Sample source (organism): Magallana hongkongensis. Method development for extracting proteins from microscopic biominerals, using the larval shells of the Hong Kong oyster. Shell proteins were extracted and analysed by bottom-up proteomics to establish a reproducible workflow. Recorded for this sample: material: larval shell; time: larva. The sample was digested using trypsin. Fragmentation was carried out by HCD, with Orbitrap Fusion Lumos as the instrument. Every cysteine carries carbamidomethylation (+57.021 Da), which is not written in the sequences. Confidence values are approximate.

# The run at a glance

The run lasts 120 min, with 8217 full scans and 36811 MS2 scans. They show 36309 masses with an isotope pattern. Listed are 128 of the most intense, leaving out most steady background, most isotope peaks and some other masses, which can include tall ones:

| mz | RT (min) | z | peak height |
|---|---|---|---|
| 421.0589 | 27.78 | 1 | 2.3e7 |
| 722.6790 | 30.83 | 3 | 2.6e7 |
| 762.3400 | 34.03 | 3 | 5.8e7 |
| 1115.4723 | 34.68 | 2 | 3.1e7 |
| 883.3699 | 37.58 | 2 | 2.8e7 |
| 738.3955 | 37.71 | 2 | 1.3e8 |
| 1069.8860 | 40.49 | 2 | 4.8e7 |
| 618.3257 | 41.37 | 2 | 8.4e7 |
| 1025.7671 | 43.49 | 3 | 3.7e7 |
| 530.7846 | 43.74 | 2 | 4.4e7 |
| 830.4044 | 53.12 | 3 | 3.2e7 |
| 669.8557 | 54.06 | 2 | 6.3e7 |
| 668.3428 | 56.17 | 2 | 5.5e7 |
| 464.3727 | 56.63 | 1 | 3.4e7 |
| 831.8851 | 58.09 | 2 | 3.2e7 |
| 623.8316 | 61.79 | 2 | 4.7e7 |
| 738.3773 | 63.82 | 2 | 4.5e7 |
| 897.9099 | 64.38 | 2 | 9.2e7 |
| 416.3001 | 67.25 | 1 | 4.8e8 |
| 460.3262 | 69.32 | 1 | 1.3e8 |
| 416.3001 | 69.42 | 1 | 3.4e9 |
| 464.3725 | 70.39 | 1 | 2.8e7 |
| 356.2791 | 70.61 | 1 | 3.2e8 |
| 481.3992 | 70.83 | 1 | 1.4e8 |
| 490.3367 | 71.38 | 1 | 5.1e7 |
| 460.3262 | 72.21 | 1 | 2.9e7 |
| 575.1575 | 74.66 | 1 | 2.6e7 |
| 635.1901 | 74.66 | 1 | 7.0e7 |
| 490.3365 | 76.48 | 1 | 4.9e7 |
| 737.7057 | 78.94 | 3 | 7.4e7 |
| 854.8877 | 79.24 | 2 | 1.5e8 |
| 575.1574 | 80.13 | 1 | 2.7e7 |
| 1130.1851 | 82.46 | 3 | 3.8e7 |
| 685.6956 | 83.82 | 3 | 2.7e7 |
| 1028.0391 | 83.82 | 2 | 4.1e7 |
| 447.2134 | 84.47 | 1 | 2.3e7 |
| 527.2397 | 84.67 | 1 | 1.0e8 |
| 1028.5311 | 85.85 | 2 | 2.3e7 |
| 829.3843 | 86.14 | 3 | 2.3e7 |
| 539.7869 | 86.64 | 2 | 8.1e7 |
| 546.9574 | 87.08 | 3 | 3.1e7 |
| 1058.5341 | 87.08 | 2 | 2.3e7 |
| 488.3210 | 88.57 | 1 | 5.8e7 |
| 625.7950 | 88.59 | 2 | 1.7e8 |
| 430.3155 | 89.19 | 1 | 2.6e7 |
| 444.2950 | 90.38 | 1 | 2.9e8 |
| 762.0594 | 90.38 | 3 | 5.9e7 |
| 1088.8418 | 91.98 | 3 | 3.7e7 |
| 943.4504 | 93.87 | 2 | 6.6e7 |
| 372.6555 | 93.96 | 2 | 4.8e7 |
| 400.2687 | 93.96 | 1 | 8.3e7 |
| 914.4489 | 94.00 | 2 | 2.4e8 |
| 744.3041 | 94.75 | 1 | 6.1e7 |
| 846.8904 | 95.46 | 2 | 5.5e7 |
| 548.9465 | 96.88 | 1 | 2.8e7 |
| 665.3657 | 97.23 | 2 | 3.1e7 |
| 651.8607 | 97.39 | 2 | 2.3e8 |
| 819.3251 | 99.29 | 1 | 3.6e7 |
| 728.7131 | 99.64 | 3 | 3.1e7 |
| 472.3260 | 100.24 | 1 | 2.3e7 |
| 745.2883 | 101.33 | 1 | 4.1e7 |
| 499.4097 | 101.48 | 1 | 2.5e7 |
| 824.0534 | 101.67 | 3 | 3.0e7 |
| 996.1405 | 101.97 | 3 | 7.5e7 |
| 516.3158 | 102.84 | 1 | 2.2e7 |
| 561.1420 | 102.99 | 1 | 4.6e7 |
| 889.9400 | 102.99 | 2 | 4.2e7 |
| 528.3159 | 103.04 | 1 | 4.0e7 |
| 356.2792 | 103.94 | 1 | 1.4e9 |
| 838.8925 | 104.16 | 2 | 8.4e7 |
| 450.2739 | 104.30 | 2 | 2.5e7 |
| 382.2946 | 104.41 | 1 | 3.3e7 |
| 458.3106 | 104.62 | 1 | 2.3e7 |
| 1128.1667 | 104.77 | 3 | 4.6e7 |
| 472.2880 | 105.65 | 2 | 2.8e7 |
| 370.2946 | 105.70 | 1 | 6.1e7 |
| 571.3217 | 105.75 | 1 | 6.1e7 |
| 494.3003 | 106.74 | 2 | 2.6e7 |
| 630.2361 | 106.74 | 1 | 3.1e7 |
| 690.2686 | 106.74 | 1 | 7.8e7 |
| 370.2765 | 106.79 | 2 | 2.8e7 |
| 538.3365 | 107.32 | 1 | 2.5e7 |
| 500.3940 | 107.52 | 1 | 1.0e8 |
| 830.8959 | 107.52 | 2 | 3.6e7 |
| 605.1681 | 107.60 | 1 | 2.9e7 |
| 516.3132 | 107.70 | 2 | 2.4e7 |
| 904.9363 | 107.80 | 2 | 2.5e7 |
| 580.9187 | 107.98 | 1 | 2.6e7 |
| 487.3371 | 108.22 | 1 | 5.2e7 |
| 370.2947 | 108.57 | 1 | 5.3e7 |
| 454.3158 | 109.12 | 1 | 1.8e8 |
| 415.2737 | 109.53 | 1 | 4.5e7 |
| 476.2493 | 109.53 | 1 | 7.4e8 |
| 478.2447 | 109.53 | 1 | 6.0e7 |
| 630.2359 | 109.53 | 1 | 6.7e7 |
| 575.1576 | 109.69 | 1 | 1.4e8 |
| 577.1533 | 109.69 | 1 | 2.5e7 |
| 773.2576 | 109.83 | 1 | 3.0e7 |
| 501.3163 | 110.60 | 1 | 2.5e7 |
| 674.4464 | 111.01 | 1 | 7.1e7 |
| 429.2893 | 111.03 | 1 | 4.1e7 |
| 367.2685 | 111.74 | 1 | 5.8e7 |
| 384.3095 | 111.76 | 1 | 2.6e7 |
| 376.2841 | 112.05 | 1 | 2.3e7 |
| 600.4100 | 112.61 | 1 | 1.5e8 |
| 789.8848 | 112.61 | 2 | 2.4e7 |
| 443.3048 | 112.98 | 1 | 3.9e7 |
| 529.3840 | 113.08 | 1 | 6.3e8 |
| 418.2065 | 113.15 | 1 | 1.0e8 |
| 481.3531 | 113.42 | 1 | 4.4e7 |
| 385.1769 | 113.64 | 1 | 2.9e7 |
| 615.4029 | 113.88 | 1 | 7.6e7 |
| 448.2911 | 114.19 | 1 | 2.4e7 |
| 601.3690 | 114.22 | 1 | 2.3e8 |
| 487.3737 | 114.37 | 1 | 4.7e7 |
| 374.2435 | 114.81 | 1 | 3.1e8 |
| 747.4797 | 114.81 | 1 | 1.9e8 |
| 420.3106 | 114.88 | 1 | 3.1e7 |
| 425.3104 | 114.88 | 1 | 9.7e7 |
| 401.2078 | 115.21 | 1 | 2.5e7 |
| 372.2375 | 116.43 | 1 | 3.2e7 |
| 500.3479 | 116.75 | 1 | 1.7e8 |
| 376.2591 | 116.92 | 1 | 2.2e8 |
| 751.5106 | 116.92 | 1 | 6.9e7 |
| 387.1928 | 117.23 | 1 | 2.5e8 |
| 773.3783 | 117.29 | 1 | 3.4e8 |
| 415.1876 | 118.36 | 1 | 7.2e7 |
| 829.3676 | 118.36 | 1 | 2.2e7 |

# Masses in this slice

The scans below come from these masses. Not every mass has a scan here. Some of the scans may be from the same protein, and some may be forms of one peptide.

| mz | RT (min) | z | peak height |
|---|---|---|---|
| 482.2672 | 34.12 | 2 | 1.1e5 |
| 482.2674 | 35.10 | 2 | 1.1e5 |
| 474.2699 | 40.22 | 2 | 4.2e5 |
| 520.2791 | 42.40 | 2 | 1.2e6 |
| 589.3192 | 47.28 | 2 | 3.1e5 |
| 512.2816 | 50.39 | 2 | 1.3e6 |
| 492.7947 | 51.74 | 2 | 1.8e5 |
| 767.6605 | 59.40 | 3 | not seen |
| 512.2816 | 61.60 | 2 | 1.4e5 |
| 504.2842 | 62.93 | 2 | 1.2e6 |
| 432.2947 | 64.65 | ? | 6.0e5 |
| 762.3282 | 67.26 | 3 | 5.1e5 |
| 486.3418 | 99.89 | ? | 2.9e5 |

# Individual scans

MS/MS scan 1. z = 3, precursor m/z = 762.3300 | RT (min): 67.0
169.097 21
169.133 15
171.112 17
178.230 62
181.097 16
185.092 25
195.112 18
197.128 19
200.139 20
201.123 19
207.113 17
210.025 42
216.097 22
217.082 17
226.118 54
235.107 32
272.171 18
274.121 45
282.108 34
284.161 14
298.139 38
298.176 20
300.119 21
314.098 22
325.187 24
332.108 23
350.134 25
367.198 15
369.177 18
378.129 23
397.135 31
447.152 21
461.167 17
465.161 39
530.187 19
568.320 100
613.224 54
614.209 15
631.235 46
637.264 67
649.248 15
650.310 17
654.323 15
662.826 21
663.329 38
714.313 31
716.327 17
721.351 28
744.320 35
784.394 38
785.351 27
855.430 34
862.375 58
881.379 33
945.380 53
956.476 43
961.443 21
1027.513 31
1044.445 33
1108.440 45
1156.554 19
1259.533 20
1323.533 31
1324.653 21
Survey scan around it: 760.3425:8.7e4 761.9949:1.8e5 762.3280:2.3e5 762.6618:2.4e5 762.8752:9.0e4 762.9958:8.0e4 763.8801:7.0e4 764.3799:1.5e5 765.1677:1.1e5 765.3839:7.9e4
Candidate peptides:
  LCFTDPQVSQYCAGMESYK as its M+1 isotope, 90%
Source protein: BPTI/Kunitz inhibitor domain-containing protein (A0A8W8I1V0, Magallana gigas)
Fragment annotation:
* 274.121 = b2
* 637.264 = b5
* 714.313 = y6
* 785.351 = y7
* 862.375 = b7
* 945.380 = y8
* 961.443 = b8
* 1108.440 = y9
* 1323.533 = y11

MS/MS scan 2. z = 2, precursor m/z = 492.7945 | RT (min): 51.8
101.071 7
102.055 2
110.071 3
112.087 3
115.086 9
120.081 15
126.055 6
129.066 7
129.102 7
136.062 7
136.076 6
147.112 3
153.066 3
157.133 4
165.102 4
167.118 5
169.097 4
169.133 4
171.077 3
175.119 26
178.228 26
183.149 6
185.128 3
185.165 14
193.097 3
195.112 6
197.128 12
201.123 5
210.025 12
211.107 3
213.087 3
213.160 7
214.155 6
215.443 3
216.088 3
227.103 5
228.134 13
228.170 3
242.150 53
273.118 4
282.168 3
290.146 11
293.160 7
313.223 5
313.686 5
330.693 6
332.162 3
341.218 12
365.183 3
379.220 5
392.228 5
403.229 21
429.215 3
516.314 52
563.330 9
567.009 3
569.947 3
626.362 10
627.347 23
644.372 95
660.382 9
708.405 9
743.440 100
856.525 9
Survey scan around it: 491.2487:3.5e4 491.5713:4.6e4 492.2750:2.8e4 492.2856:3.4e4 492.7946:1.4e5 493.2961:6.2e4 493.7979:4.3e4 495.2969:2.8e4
Candidate peptides:
  GAIVQLLDR, 99%
Source protein: Uncharacterized protein (A0A8W8N456, Magallana gigas)
Fragment annotation:
* 101.071 = a2
* 112.087 = imm. R-NH3
* 129.066 = b2
* 157.133 = AI-CO internal
* 175.119 = y1
* 185.128 = AI internal
* 185.165 = IV-CO internal
* 213.160 = IV internal
* 214.155 = a3
* 228.134 = VQ internal
* 242.150 = b3
* 273.118 = y2-NH3
* 290.146 = y2
* 313.223 = a4
* 313.686 = y5-H2O^2
* 341.218 = b4
* 403.229 = y3
* 516.314 = y4
* 626.362 = y5-H2O
* 627.347 = y5-NH3
* 644.372 = y5
* 743.440 = y6
* 856.525 = y7

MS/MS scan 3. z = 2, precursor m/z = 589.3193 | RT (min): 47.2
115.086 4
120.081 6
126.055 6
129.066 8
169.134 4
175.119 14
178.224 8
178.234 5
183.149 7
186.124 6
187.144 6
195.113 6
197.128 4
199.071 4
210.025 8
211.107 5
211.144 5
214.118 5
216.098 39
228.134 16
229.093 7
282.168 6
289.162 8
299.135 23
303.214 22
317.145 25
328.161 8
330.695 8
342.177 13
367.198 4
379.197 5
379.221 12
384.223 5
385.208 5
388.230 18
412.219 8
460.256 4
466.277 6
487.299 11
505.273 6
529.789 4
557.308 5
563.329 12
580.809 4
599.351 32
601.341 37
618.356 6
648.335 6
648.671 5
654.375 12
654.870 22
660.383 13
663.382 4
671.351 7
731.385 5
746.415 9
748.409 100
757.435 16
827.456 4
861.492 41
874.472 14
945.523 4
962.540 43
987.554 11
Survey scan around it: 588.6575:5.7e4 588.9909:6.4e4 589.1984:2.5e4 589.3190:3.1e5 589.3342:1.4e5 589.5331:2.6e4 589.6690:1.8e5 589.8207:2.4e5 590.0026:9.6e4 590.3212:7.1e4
Candidate peptides:
  TNTLFNVVNR, 99%
Source protein: Uncharacterized protein (A0A8W8N456, Magallana gigas)
Fragment annotation:
* 120.081 = imm. F
* 175.119 = y1
* 186.124 = NV-CO internal
* 199.071 = b2-NH3
* 214.118 = NV internal
* 216.098 = b2
* 289.162 = y2
* 299.135 = b3-H2O
* 317.145 = b3
* 388.230 = y3
* 412.219 = b4-H2O
* 460.256 = FNVV internal
* 487.299 = y4
* 529.789 = y9-H2O^2
* 580.809 = precursor-NH3^2
* 601.341 = y5
* 731.385 = y6-NH3
* 748.409 = y6
* 861.492 = y7
* 945.523 = y8-NH3
* 962.540 = y8

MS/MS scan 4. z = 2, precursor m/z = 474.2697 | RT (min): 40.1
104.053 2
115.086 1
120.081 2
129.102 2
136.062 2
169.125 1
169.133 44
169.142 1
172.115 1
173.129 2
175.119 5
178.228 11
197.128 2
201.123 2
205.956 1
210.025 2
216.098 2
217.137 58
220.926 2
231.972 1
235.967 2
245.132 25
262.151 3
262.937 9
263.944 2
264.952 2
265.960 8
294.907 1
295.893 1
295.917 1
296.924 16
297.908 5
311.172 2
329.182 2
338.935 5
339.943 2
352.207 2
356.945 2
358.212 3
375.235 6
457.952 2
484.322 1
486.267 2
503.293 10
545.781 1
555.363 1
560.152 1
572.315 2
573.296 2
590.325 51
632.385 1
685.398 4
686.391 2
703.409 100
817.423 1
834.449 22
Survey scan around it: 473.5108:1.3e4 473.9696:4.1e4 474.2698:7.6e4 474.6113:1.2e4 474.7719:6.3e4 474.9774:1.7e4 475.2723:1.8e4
Candidate peptides:
  LMLSQLSR, 99%
Source protein: Uncharacterized protein (CGI_10007243, K1QDT3, Magallana gigas)
Fragment annotation:
* 104.053 = imm. M
* 173.129 = LS-CO internal
* 175.119 = y1
* 201.123 = LS internal
* 216.098 = SQ internal
* 217.137 = a2
* 245.132 = b2
* 262.151 = y2
* 311.172 = LSQ-H2O internal
* 329.182 = LSQ internal
* 352.207 = y6^2
* 358.212 = b3
* 375.235 = y3
* 486.267 = y4-NH3
* 503.293 = y4
* 572.315 = y5-H2O
* 590.325 = y5
* 685.398 = y6-H2O
* 686.391 = b6
* 703.409 = y6
* 817.423 = y7-NH3
* 834.449 = y7

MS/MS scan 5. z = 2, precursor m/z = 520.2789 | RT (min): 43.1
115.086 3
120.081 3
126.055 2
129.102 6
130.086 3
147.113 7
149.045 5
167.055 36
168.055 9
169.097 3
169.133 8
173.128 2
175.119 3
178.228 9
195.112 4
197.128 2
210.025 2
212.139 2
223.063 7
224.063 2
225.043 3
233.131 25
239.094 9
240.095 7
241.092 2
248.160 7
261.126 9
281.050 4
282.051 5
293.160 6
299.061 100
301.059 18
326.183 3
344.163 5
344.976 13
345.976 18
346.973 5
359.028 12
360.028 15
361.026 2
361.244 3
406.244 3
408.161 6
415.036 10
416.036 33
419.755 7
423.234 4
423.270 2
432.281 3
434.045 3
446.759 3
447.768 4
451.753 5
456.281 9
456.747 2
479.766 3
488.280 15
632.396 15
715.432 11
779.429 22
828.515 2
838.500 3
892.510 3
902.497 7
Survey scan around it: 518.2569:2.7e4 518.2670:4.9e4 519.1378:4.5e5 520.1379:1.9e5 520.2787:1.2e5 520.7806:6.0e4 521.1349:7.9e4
Candidate peptides:
  M[+15.9949]LM[+15.9949]LSALTK, 99%
Source protein: Uncharacterized protein (CGI_10007243, K1QDT3, Magallana gigas)
Fragment annotation:
* 129.102 = y1-H2O
* 130.086 = y1-NH3
* 147.113 = y1
* 197.128 = b2-CH4SO
* 233.131 = a2
* 248.160 = y2
* 261.126 = b2
* 344.163 = b3-CH4SO
* 361.244 = y3
* 408.161 = b3
* 432.281 = y4
* 446.759 = y8^2
* 488.280 = precursor-CH4SO^2
* 632.396 = y6
* 715.432 = y7-CH4SO
* 779.429 = y7
* 828.515 = y8-CH4SO
* 892.510 = y8

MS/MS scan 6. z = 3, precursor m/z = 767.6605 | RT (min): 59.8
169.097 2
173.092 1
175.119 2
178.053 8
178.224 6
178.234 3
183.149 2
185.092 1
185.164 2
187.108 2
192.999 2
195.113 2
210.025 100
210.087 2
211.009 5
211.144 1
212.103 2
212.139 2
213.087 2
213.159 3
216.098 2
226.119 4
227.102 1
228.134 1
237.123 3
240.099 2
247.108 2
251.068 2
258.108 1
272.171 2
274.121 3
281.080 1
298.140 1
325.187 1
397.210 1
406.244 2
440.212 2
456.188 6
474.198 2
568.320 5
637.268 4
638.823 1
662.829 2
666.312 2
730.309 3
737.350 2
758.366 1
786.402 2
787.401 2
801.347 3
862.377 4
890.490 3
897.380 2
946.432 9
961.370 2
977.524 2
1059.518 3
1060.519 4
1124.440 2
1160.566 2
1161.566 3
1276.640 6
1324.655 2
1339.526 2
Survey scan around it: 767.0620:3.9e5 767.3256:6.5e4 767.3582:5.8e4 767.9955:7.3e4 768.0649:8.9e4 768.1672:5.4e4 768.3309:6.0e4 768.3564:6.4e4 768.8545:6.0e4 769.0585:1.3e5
Candidate peptides:
  LCFTDPQVSQYCAGM[+15.9949]ESYK as its M+1 isotope, 90%
Source protein: BPTI/Kunitz inhibitor domain-containing protein (A0A8W8I1V0, Magallana gigas)
Fragment annotation:
* 274.121 = b2
* 397.210 = y3
* 637.268 = b5
* 666.312 = y6-CH4SO
* 730.309 = y6
* 737.350 = y7-CH4SO
* 801.347 = y7
* 862.377 = b7
* 897.380 = y8-CH4SO
* 961.370 = y8
* 1124.440 = y9
* 1339.526 = y11

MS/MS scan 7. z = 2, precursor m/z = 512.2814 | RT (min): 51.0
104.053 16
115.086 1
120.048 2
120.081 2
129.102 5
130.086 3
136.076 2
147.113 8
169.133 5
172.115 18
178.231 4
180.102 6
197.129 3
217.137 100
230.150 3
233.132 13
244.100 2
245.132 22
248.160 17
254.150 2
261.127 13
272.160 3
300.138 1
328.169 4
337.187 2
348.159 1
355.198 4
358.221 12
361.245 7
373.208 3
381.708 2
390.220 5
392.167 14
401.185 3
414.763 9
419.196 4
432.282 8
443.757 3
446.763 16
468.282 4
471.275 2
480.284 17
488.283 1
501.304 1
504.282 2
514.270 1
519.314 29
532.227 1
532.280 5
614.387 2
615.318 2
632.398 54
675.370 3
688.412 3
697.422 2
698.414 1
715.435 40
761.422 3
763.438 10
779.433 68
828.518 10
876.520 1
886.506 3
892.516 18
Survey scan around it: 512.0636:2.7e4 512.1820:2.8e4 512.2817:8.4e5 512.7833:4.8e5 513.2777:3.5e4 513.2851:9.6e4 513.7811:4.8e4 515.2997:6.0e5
Against scan 5, this peptide measures about 16.00 Da lighter. Recurring here: scan 5's y1, y2, y3, y4, y6, y7, y8 and y8^2. Shifted by that mass: that scan's b2 to 245.132, b3 to 392.167.
Candidate peptides:
  MLM[+15.9949]LSALTK, 99%
Source protein: Uncharacterized protein (CGI_10007243, K1QDT3, Magallana gigas)
Fragment annotation:
* 104.053 = imm. M
* 129.102 = y1-H2O
* 130.086 = y1-NH3
* 147.113 = y1
* 217.137 = a2
* 230.150 = y2-H2O
* 233.132 = LM[+15.9949]-CO internal
* 245.132 = b2
* 248.160 = y2
* 254.150 = LSA-H2O internal
* 261.127 = LM[+15.9949] internal
* 272.160 = LSA internal
* 328.169 = b3-CH4SO
* 348.159 = M[+15.9949]LS internal
* 358.221 = y7-CH4SO^2
* 361.245 = y3
* 373.208 = SALT internal
* 381.708 = y7-NH3^2
* 390.220 = y7^2
* 392.167 = b3
* 414.763 = y8-CH4SO^2
* 419.196 = M[+15.9949]LSA internal
* 432.282 = y4
* 446.763 = y8^2
* 480.284 = precursor-CH4SO^2
* 501.304 = y5-H2O
* 519.314 = y5
* 614.387 = y6-H2O
* 632.398 = y6
* 715.435 = y7-CH4SO
* 761.422 = y7-H2O
* 779.433 = y7
* 828.518 = y8-CH4SO
* 892.516 = y8

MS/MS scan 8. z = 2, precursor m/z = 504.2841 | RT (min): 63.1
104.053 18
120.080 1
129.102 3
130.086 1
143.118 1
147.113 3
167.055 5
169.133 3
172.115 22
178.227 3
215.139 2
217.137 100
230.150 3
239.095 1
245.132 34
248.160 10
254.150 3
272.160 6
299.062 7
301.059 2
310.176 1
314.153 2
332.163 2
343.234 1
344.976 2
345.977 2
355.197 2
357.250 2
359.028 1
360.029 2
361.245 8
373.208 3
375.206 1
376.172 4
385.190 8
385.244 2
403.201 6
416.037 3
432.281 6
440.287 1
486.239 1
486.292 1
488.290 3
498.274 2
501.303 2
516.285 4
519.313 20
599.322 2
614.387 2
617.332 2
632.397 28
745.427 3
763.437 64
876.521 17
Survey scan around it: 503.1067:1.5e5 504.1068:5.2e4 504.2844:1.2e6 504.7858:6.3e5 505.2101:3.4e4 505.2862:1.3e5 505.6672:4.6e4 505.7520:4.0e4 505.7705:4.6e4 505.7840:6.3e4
Relative to scan 7, this peptide measures about 15.99 Da lighter. The peaks in common include that scan's b2, y1, y2, y3, y4, y5 and y6. Moved by the same mass: that scan's b3 to 376.172, y7 to 763.437, y8 to 876.521.
Candidate peptides:
  MLMLSALTK, 99%
Source protein: Uncharacterized protein (CGI_10007243, K1QDT3, Magallana gigas)
Fragment annotation:
* 104.053 = imm. M
* 129.102 = y1-H2O
* 130.086 = y1-NH3
* 147.113 = y1
* 215.139 = LT internal
* 217.137 = a2
* 230.150 = y2-H2O
* 245.132 = b2
* 248.160 = y2
* 254.150 = LSA-H2O internal
* 272.160 = LSA internal
* 314.153 = MLS-H2O internal
* 332.163 = MLS internal
* 343.234 = y3-H2O
* 361.245 = y3
* 373.208 = SALT internal
* 376.172 = b3
* 385.244 = LSAL internal
* 403.201 = MLSA internal
* 432.281 = y4
* 501.303 = y5-H2O
* 519.313 = y5
* 614.387 = y6-H2O
* 632.397 = y6
* 745.427 = y7-H2O
* 763.437 = y7
* 876.521 = y8

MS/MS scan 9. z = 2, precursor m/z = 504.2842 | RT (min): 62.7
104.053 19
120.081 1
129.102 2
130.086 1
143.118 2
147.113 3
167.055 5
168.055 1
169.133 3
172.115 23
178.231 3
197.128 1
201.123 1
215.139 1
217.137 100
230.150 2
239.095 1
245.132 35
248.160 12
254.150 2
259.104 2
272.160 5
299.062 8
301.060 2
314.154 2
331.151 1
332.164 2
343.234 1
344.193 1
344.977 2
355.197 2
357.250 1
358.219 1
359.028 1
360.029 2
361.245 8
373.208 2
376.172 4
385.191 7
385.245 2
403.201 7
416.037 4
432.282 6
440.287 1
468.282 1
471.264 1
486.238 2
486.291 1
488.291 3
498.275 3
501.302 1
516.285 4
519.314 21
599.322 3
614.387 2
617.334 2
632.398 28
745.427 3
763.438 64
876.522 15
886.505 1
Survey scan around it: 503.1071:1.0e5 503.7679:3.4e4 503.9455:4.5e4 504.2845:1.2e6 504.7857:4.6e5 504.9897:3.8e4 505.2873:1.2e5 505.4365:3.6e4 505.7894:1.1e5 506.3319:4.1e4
The same precursor as scan 8 and at about the same time. Shared peaks include that scan's y1, y2, y3, y4, y5, y6, y7 and y8.
Candidate peptides:
  MLMLSALTK, 99%
Source protein: Uncharacterized protein (CGI_10007243, K1QDT3, Magallana gigas)
Fragment annotation:
* 104.053 = imm. M
* 129.102 = y1-H2O
* 130.086 = y1-NH3
* 147.113 = y1
* 197.128 = LT-H2O internal
* 201.123 = LS internal
* 215.139 = LT internal
* 217.137 = a2
* 230.150 = y2-H2O
* 245.132 = b2
* 248.160 = y2
* 254.150 = LSA-H2O internal
* 272.160 = LSA internal
* 314.154 = MLS-H2O internal
* 332.164 = MLS internal
* 343.234 = y3-H2O
* 358.219 = LML internal
* 361.245 = y3
* 373.208 = SALT internal
* 376.172 = b3
* 385.245 = LSAL internal
* 403.201 = MLSA internal
* 432.282 = y4
* 501.302 = y5-H2O
* 519.314 = y5
* 614.387 = y6-H2O
* 632.398 = y6
* 745.427 = y7-H2O
* 763.438 = y7
* 876.522 = y8

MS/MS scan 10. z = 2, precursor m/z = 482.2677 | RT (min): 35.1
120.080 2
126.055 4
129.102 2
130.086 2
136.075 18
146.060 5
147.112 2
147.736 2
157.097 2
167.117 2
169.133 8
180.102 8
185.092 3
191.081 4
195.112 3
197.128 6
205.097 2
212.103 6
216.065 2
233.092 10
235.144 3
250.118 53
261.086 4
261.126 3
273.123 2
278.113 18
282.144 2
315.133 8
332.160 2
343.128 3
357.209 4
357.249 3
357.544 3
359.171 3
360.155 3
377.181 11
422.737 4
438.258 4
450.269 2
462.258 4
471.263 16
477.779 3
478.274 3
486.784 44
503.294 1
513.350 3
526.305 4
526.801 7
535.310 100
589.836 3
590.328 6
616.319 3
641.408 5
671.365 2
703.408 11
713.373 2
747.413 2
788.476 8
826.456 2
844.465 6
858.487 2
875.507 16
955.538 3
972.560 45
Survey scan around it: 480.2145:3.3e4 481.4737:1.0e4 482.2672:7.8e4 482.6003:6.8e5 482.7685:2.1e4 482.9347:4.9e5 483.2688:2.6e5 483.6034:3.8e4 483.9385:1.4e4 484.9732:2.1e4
Relative to scan 4, this peptide measures about 16.00 Da heavier. The peaks in common include that scan's y4, y5 and y6. Shifted by that mass: that scan's b2 to 261.126.
Candidate peptides:
  LM[+15.9949]LSQLSR, 90%
Source protein: Uncharacterized protein (CGI_10007243, K1QDT3, Magallana gigas)
Fragment annotation:
* 197.128 = b2-CH4SO
* 261.126 = b2
* 450.269 = precursor-CH4SO^2
* 503.294 = y4
* 590.328 = y5
* 703.408 = y6
Probably mixed in: NYVPPSFQRPLK (3+), giving y1 147.112, b2 278.113, y3 357.249, b3 377.181, y4 513.350, y5 641.408, y6 788.476, y7 875.507, y8 972.560

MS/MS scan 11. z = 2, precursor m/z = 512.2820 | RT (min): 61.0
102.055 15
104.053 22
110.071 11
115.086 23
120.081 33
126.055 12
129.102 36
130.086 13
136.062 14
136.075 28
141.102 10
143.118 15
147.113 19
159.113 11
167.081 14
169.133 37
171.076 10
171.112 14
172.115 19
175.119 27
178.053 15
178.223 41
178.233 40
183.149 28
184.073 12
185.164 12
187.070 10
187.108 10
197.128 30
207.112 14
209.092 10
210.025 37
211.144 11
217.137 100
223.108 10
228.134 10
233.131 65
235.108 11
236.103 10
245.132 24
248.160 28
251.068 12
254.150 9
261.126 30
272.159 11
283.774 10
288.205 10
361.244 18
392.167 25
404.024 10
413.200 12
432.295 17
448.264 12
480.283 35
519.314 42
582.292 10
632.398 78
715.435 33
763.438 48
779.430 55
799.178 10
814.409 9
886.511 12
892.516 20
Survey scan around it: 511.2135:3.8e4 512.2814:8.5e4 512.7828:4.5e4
The same precursor as scan 7, but 10 min later. The peaks in common include scan 7's b3, y1, y2, y3, y5, y6, y7 and y8.
Candidate peptides:
  MLM[+15.9949]LSALTK, 90%
  M[+15.9949]LMLSALTK, 10%
Source protein: Uncharacterized protein (CGI_10007243, K1QDT3, Magallana gigas)
Fragment annotation (best match):
* 104.053 = imm. M
* 129.102 = y1-H2O
* 130.086 = y1-NH3
* 147.113 = y1
* 217.137 = a2
* 245.132 = b2
* 248.160 = y2
* 254.150 = LSA-H2O internal
* 272.159 = LSA internal
* 361.244 = y3
* 392.167 = b3
* 480.283 = precursor-CH4SO^2
* 519.314 = y5
* 632.398 = y6
* 715.435 = y7-CH4SO
* 779.430 = y7
* 892.516 = y8

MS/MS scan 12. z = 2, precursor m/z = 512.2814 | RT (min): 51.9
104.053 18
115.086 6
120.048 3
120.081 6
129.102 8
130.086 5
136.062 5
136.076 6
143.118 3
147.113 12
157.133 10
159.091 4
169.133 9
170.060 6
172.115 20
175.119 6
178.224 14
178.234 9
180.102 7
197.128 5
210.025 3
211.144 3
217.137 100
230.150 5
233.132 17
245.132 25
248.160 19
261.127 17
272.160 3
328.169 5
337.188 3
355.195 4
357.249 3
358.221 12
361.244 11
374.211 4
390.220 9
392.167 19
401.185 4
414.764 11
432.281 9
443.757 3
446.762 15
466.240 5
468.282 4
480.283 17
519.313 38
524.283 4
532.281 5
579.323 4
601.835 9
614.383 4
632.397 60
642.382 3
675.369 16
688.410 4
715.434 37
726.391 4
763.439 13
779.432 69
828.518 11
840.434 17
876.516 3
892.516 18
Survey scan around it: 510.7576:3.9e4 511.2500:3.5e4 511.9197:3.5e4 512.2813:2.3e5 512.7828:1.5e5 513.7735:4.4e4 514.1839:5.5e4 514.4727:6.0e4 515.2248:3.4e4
Same precursor as scan 7. Recurring here: scan 7's y3, y4, y5, y6, y7, y7^2, y8 and y8^2.
Candidate peptides:
  MLM[+15.9949]LSALTK, 99%
Source protein: Uncharacterized protein (CGI_10007243, K1QDT3, Magallana gigas)
Fragment annotation:
* 104.053 = imm. M
* 129.102 = y1-H2O
* 130.086 = y1-NH3
* 147.113 = y1
* 217.137 = a2
* 230.150 = y2-H2O
* 233.132 = LM[+15.9949]-CO internal
* 245.132 = b2
* 248.160 = y2
* 261.127 = LM[+15.9949] internal
* 272.160 = LSA internal
* 328.169 = b3-CH4SO
* 358.221 = y7-CH4SO^2
* 361.244 = y3
* 374.211 = LM[+15.9949]L internal
* 390.220 = y7^2
* 392.167 = b3
* 414.764 = y8-CH4SO^2
* 432.281 = y4
* 446.762 = y8^2
* 480.283 = precursor-CH4SO^2
* 519.313 = y5
* 614.383 = y6-H2O
* 632.397 = y6
* 715.434 = y7-CH4SO
* 779.432 = y7
* 828.518 = y8-CH4SO
* 892.516 = y8

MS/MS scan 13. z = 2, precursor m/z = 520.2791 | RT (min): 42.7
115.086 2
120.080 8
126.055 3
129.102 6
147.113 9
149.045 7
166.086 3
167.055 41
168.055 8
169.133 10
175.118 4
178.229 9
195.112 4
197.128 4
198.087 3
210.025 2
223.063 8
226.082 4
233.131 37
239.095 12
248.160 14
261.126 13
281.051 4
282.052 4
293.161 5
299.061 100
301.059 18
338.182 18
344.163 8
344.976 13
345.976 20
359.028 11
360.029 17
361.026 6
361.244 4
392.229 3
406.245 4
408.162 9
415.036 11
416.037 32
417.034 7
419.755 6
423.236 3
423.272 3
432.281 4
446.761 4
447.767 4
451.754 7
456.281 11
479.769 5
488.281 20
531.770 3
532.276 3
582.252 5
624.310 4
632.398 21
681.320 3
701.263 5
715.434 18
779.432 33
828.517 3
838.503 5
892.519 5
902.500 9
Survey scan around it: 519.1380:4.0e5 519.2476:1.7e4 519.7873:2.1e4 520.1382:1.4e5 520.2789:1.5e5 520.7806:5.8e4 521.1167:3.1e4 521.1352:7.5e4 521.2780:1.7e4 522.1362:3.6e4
The same precursor as scan 5 and at about the same time. Shared peaks include that scan's y1, y2, y3, y4, y6, y7, y8 and y8^2.
Candidate peptides:
  M[+15.9949]LM[+15.9949]LSALTK, 99%
Source protein: Uncharacterized protein (CGI_10007243, K1QDT3, Magallana gigas)
Fragment annotation:
* 129.102 = y1-H2O
* 147.113 = y1
* 197.128 = b2-CH4SO
* 233.131 = a2
* 248.160 = y2
* 261.126 = b2
* 344.163 = b3-CH4SO
* 361.244 = y3
* 408.162 = b3
* 432.281 = y4
* 446.761 = y8^2
* 488.281 = precursor-CH4SO^2
* 632.398 = y6
* 715.434 = y7-CH4SO
* 779.432 = y7
* 828.517 = y8-CH4SO
* 892.519 = y8

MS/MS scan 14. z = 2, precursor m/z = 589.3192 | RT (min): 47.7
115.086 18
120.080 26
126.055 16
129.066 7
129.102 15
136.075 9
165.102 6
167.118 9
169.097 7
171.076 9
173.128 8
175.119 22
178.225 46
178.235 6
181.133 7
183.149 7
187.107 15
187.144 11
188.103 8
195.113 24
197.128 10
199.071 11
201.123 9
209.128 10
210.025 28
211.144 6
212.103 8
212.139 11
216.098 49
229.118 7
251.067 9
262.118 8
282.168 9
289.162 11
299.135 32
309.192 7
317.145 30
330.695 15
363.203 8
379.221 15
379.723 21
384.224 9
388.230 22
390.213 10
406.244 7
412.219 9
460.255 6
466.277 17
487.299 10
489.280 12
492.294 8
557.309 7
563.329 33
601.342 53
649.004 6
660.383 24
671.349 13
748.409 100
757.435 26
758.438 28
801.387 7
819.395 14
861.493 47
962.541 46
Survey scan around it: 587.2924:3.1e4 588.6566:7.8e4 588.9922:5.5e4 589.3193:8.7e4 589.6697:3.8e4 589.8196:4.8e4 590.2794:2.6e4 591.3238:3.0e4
The same precursor as scan 3 and at about the same time. The peaks in common include scan 3's y1, y2, y3, y4, y5, y6, y7 and y8.
Candidate peptides:
  TNTLFNVVNR, 99%
Source protein: Uncharacterized protein (A0A8W8N456, Magallana gigas)
Fragment annotation:
* 120.080 = imm. F
* 175.119 = y1
* 188.103 = a2
* 199.071 = b2-NH3
* 216.098 = b2
* 262.118 = FN internal
* 289.162 = y2
* 299.135 = b3-H2O
* 317.145 = b3
* 388.230 = y3
* 412.219 = b4-H2O
* 460.255 = FNVV internal
* 487.299 = y4
* 601.342 = y5
* 748.409 = y6
* 861.493 = y7
* 962.541 = y8

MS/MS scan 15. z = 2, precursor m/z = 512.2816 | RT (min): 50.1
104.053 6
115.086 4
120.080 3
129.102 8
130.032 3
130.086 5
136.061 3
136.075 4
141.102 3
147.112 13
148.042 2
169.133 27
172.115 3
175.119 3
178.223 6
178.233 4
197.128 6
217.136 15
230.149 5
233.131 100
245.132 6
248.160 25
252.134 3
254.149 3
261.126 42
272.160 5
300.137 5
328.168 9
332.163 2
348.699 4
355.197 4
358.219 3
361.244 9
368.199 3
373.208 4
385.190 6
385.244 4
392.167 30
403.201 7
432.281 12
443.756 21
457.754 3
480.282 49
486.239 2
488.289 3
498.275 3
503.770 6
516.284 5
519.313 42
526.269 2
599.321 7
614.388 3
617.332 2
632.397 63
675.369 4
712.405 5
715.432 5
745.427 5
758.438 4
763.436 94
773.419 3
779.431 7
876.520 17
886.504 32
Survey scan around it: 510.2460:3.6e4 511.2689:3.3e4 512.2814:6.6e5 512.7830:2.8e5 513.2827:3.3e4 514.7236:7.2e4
Same precursor as scan 7. A modification may sit on another residue here, which would move the fragments between the two sites. Shared peaks include scan 7's b3, y1, y2, y3, y4, y5 and y6.
Candidate peptides:
  M[+15.9949]LMLSALTK, 99%
Source protein: Uncharacterized protein (CGI_10007243, K1QDT3, Magallana gigas)
Fragment annotation:
* 104.053 = imm. M
* 129.102 = y1-H2O
* 130.086 = y1-NH3
* 147.112 = y1
* 197.128 = b2-CH4SO
* 217.136 = LM-CO internal
* 230.149 = y2-H2O
* 233.131 = a2
* 245.132 = LM internal
* 248.160 = y2
* 254.149 = LSA-H2O internal
* 261.126 = b2
* 272.160 = LSA internal
* 328.168 = b3-CH4SO
* 332.163 = MLS internal
* 361.244 = y3
* 373.208 = SALT internal
* 385.244 = LSAL internal
* 392.167 = b3
* 403.201 = MLSA internal
* 432.281 = y4
* 480.282 = precursor-CH4SO^2
* 503.770 = precursor-NH3^2
* 519.313 = y5
* 599.321 = b6-CH4SO
* 614.388 = y6-H2O
* 632.397 = y6
* 712.405 = b7-CH4SO
* 745.427 = y7-H2O
* 763.436 = y7
* 876.520 = y8

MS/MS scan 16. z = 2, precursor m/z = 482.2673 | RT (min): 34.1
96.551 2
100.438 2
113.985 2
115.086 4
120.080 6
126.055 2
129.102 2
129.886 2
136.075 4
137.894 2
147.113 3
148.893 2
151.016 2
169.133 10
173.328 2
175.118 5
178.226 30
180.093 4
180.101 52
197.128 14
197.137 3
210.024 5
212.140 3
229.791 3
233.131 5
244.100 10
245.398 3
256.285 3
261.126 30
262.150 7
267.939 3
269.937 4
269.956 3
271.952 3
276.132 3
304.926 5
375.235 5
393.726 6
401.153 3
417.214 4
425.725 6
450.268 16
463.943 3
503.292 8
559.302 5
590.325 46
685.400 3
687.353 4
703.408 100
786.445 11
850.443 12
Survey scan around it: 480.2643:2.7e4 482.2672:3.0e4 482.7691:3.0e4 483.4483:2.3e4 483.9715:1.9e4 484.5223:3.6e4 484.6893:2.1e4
Same precursor as scan 10. Shared peaks include scan 10's b2, y4, y5 and y6.
Candidate peptides:
  LM[+15.9949]LSQLSR, 99%
Source protein: Uncharacterized protein (CGI_10007243, K1QDT3, Magallana gigas)
Fragment annotation:
* 175.118 = y1
* 197.128 = b2-CH4SO
* 233.131 = a2
* 261.126 = b2
* 262.150 = y2
* 375.235 = y3
* 393.726 = y7-CH4SO^2
* 417.214 = y7-NH3^2
* 425.725 = y7^2
* 450.268 = precursor-CH4SO^2
* 503.292 = y4
* 590.325 = y5
* 685.400 = y6-H2O
* 703.408 = y6
* 786.445 = y7-CH4SO
* 850.443 = y7

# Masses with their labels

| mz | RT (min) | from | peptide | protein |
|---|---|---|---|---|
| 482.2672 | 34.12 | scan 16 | LM[+15.9949]LSQLSR | Uncharacterized protein (K1QDT3) |
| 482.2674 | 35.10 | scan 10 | LM[+15.9949]LSQLSR | Uncharacterized protein (K1QDT3) |
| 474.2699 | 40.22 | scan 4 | LMLSQLSR | Uncharacterized protein (K1QDT3) |
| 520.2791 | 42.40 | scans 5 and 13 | M[+15.9949]LM[+15.9949]LSALTK | Uncharacterized protein (K1QDT3) |
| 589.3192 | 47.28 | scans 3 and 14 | TNTLFNVVNR | Uncharacterized protein (A0A8W8N456) |
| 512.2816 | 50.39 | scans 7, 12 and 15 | M[+15.9949]LMLSALTK | Uncharacterized protein (K1QDT3) |
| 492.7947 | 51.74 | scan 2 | GAIVQLLDR | Uncharacterized protein (A0A8W8N456) |
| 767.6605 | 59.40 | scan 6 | LCFTDPQVSQYCAGM[+15.9949]ESYK as its M+1 isotope | BPTI/Kunitz inhibitor domain-containing protein (A0A8W8I1V0) |
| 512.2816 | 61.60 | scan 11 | MLM[+15.9949]LSALTK (site uncertain) | Uncharacterized protein (K1QDT3) |
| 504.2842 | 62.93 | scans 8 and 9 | MLMLSALTK | Uncharacterized protein (K1QDT3) |
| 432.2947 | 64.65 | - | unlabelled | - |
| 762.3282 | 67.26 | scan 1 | LCFTDPQVSQYCAGMESYK as its M+1 isotope | BPTI/Kunitz inhibitor domain-containing protein (A0A8W8I1V0) |
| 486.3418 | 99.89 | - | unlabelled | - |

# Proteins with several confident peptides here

- Scans 2, 3 and 14: 2 peptides of Uncharacterized protein (A0A8W8N456, Magallana gigas). These scans cover residues 376-385 and 608-616 of its 1193 residues.
- Scans 4, 5, 7, 8, 9, 10, 11, 12, 13, 15 and 16: 2 peptides of Uncharacterized protein (CGI_10007243, K1QDT3, Magallana gigas). These scans cover residues 43-50 and 84-92 of its 118 residues.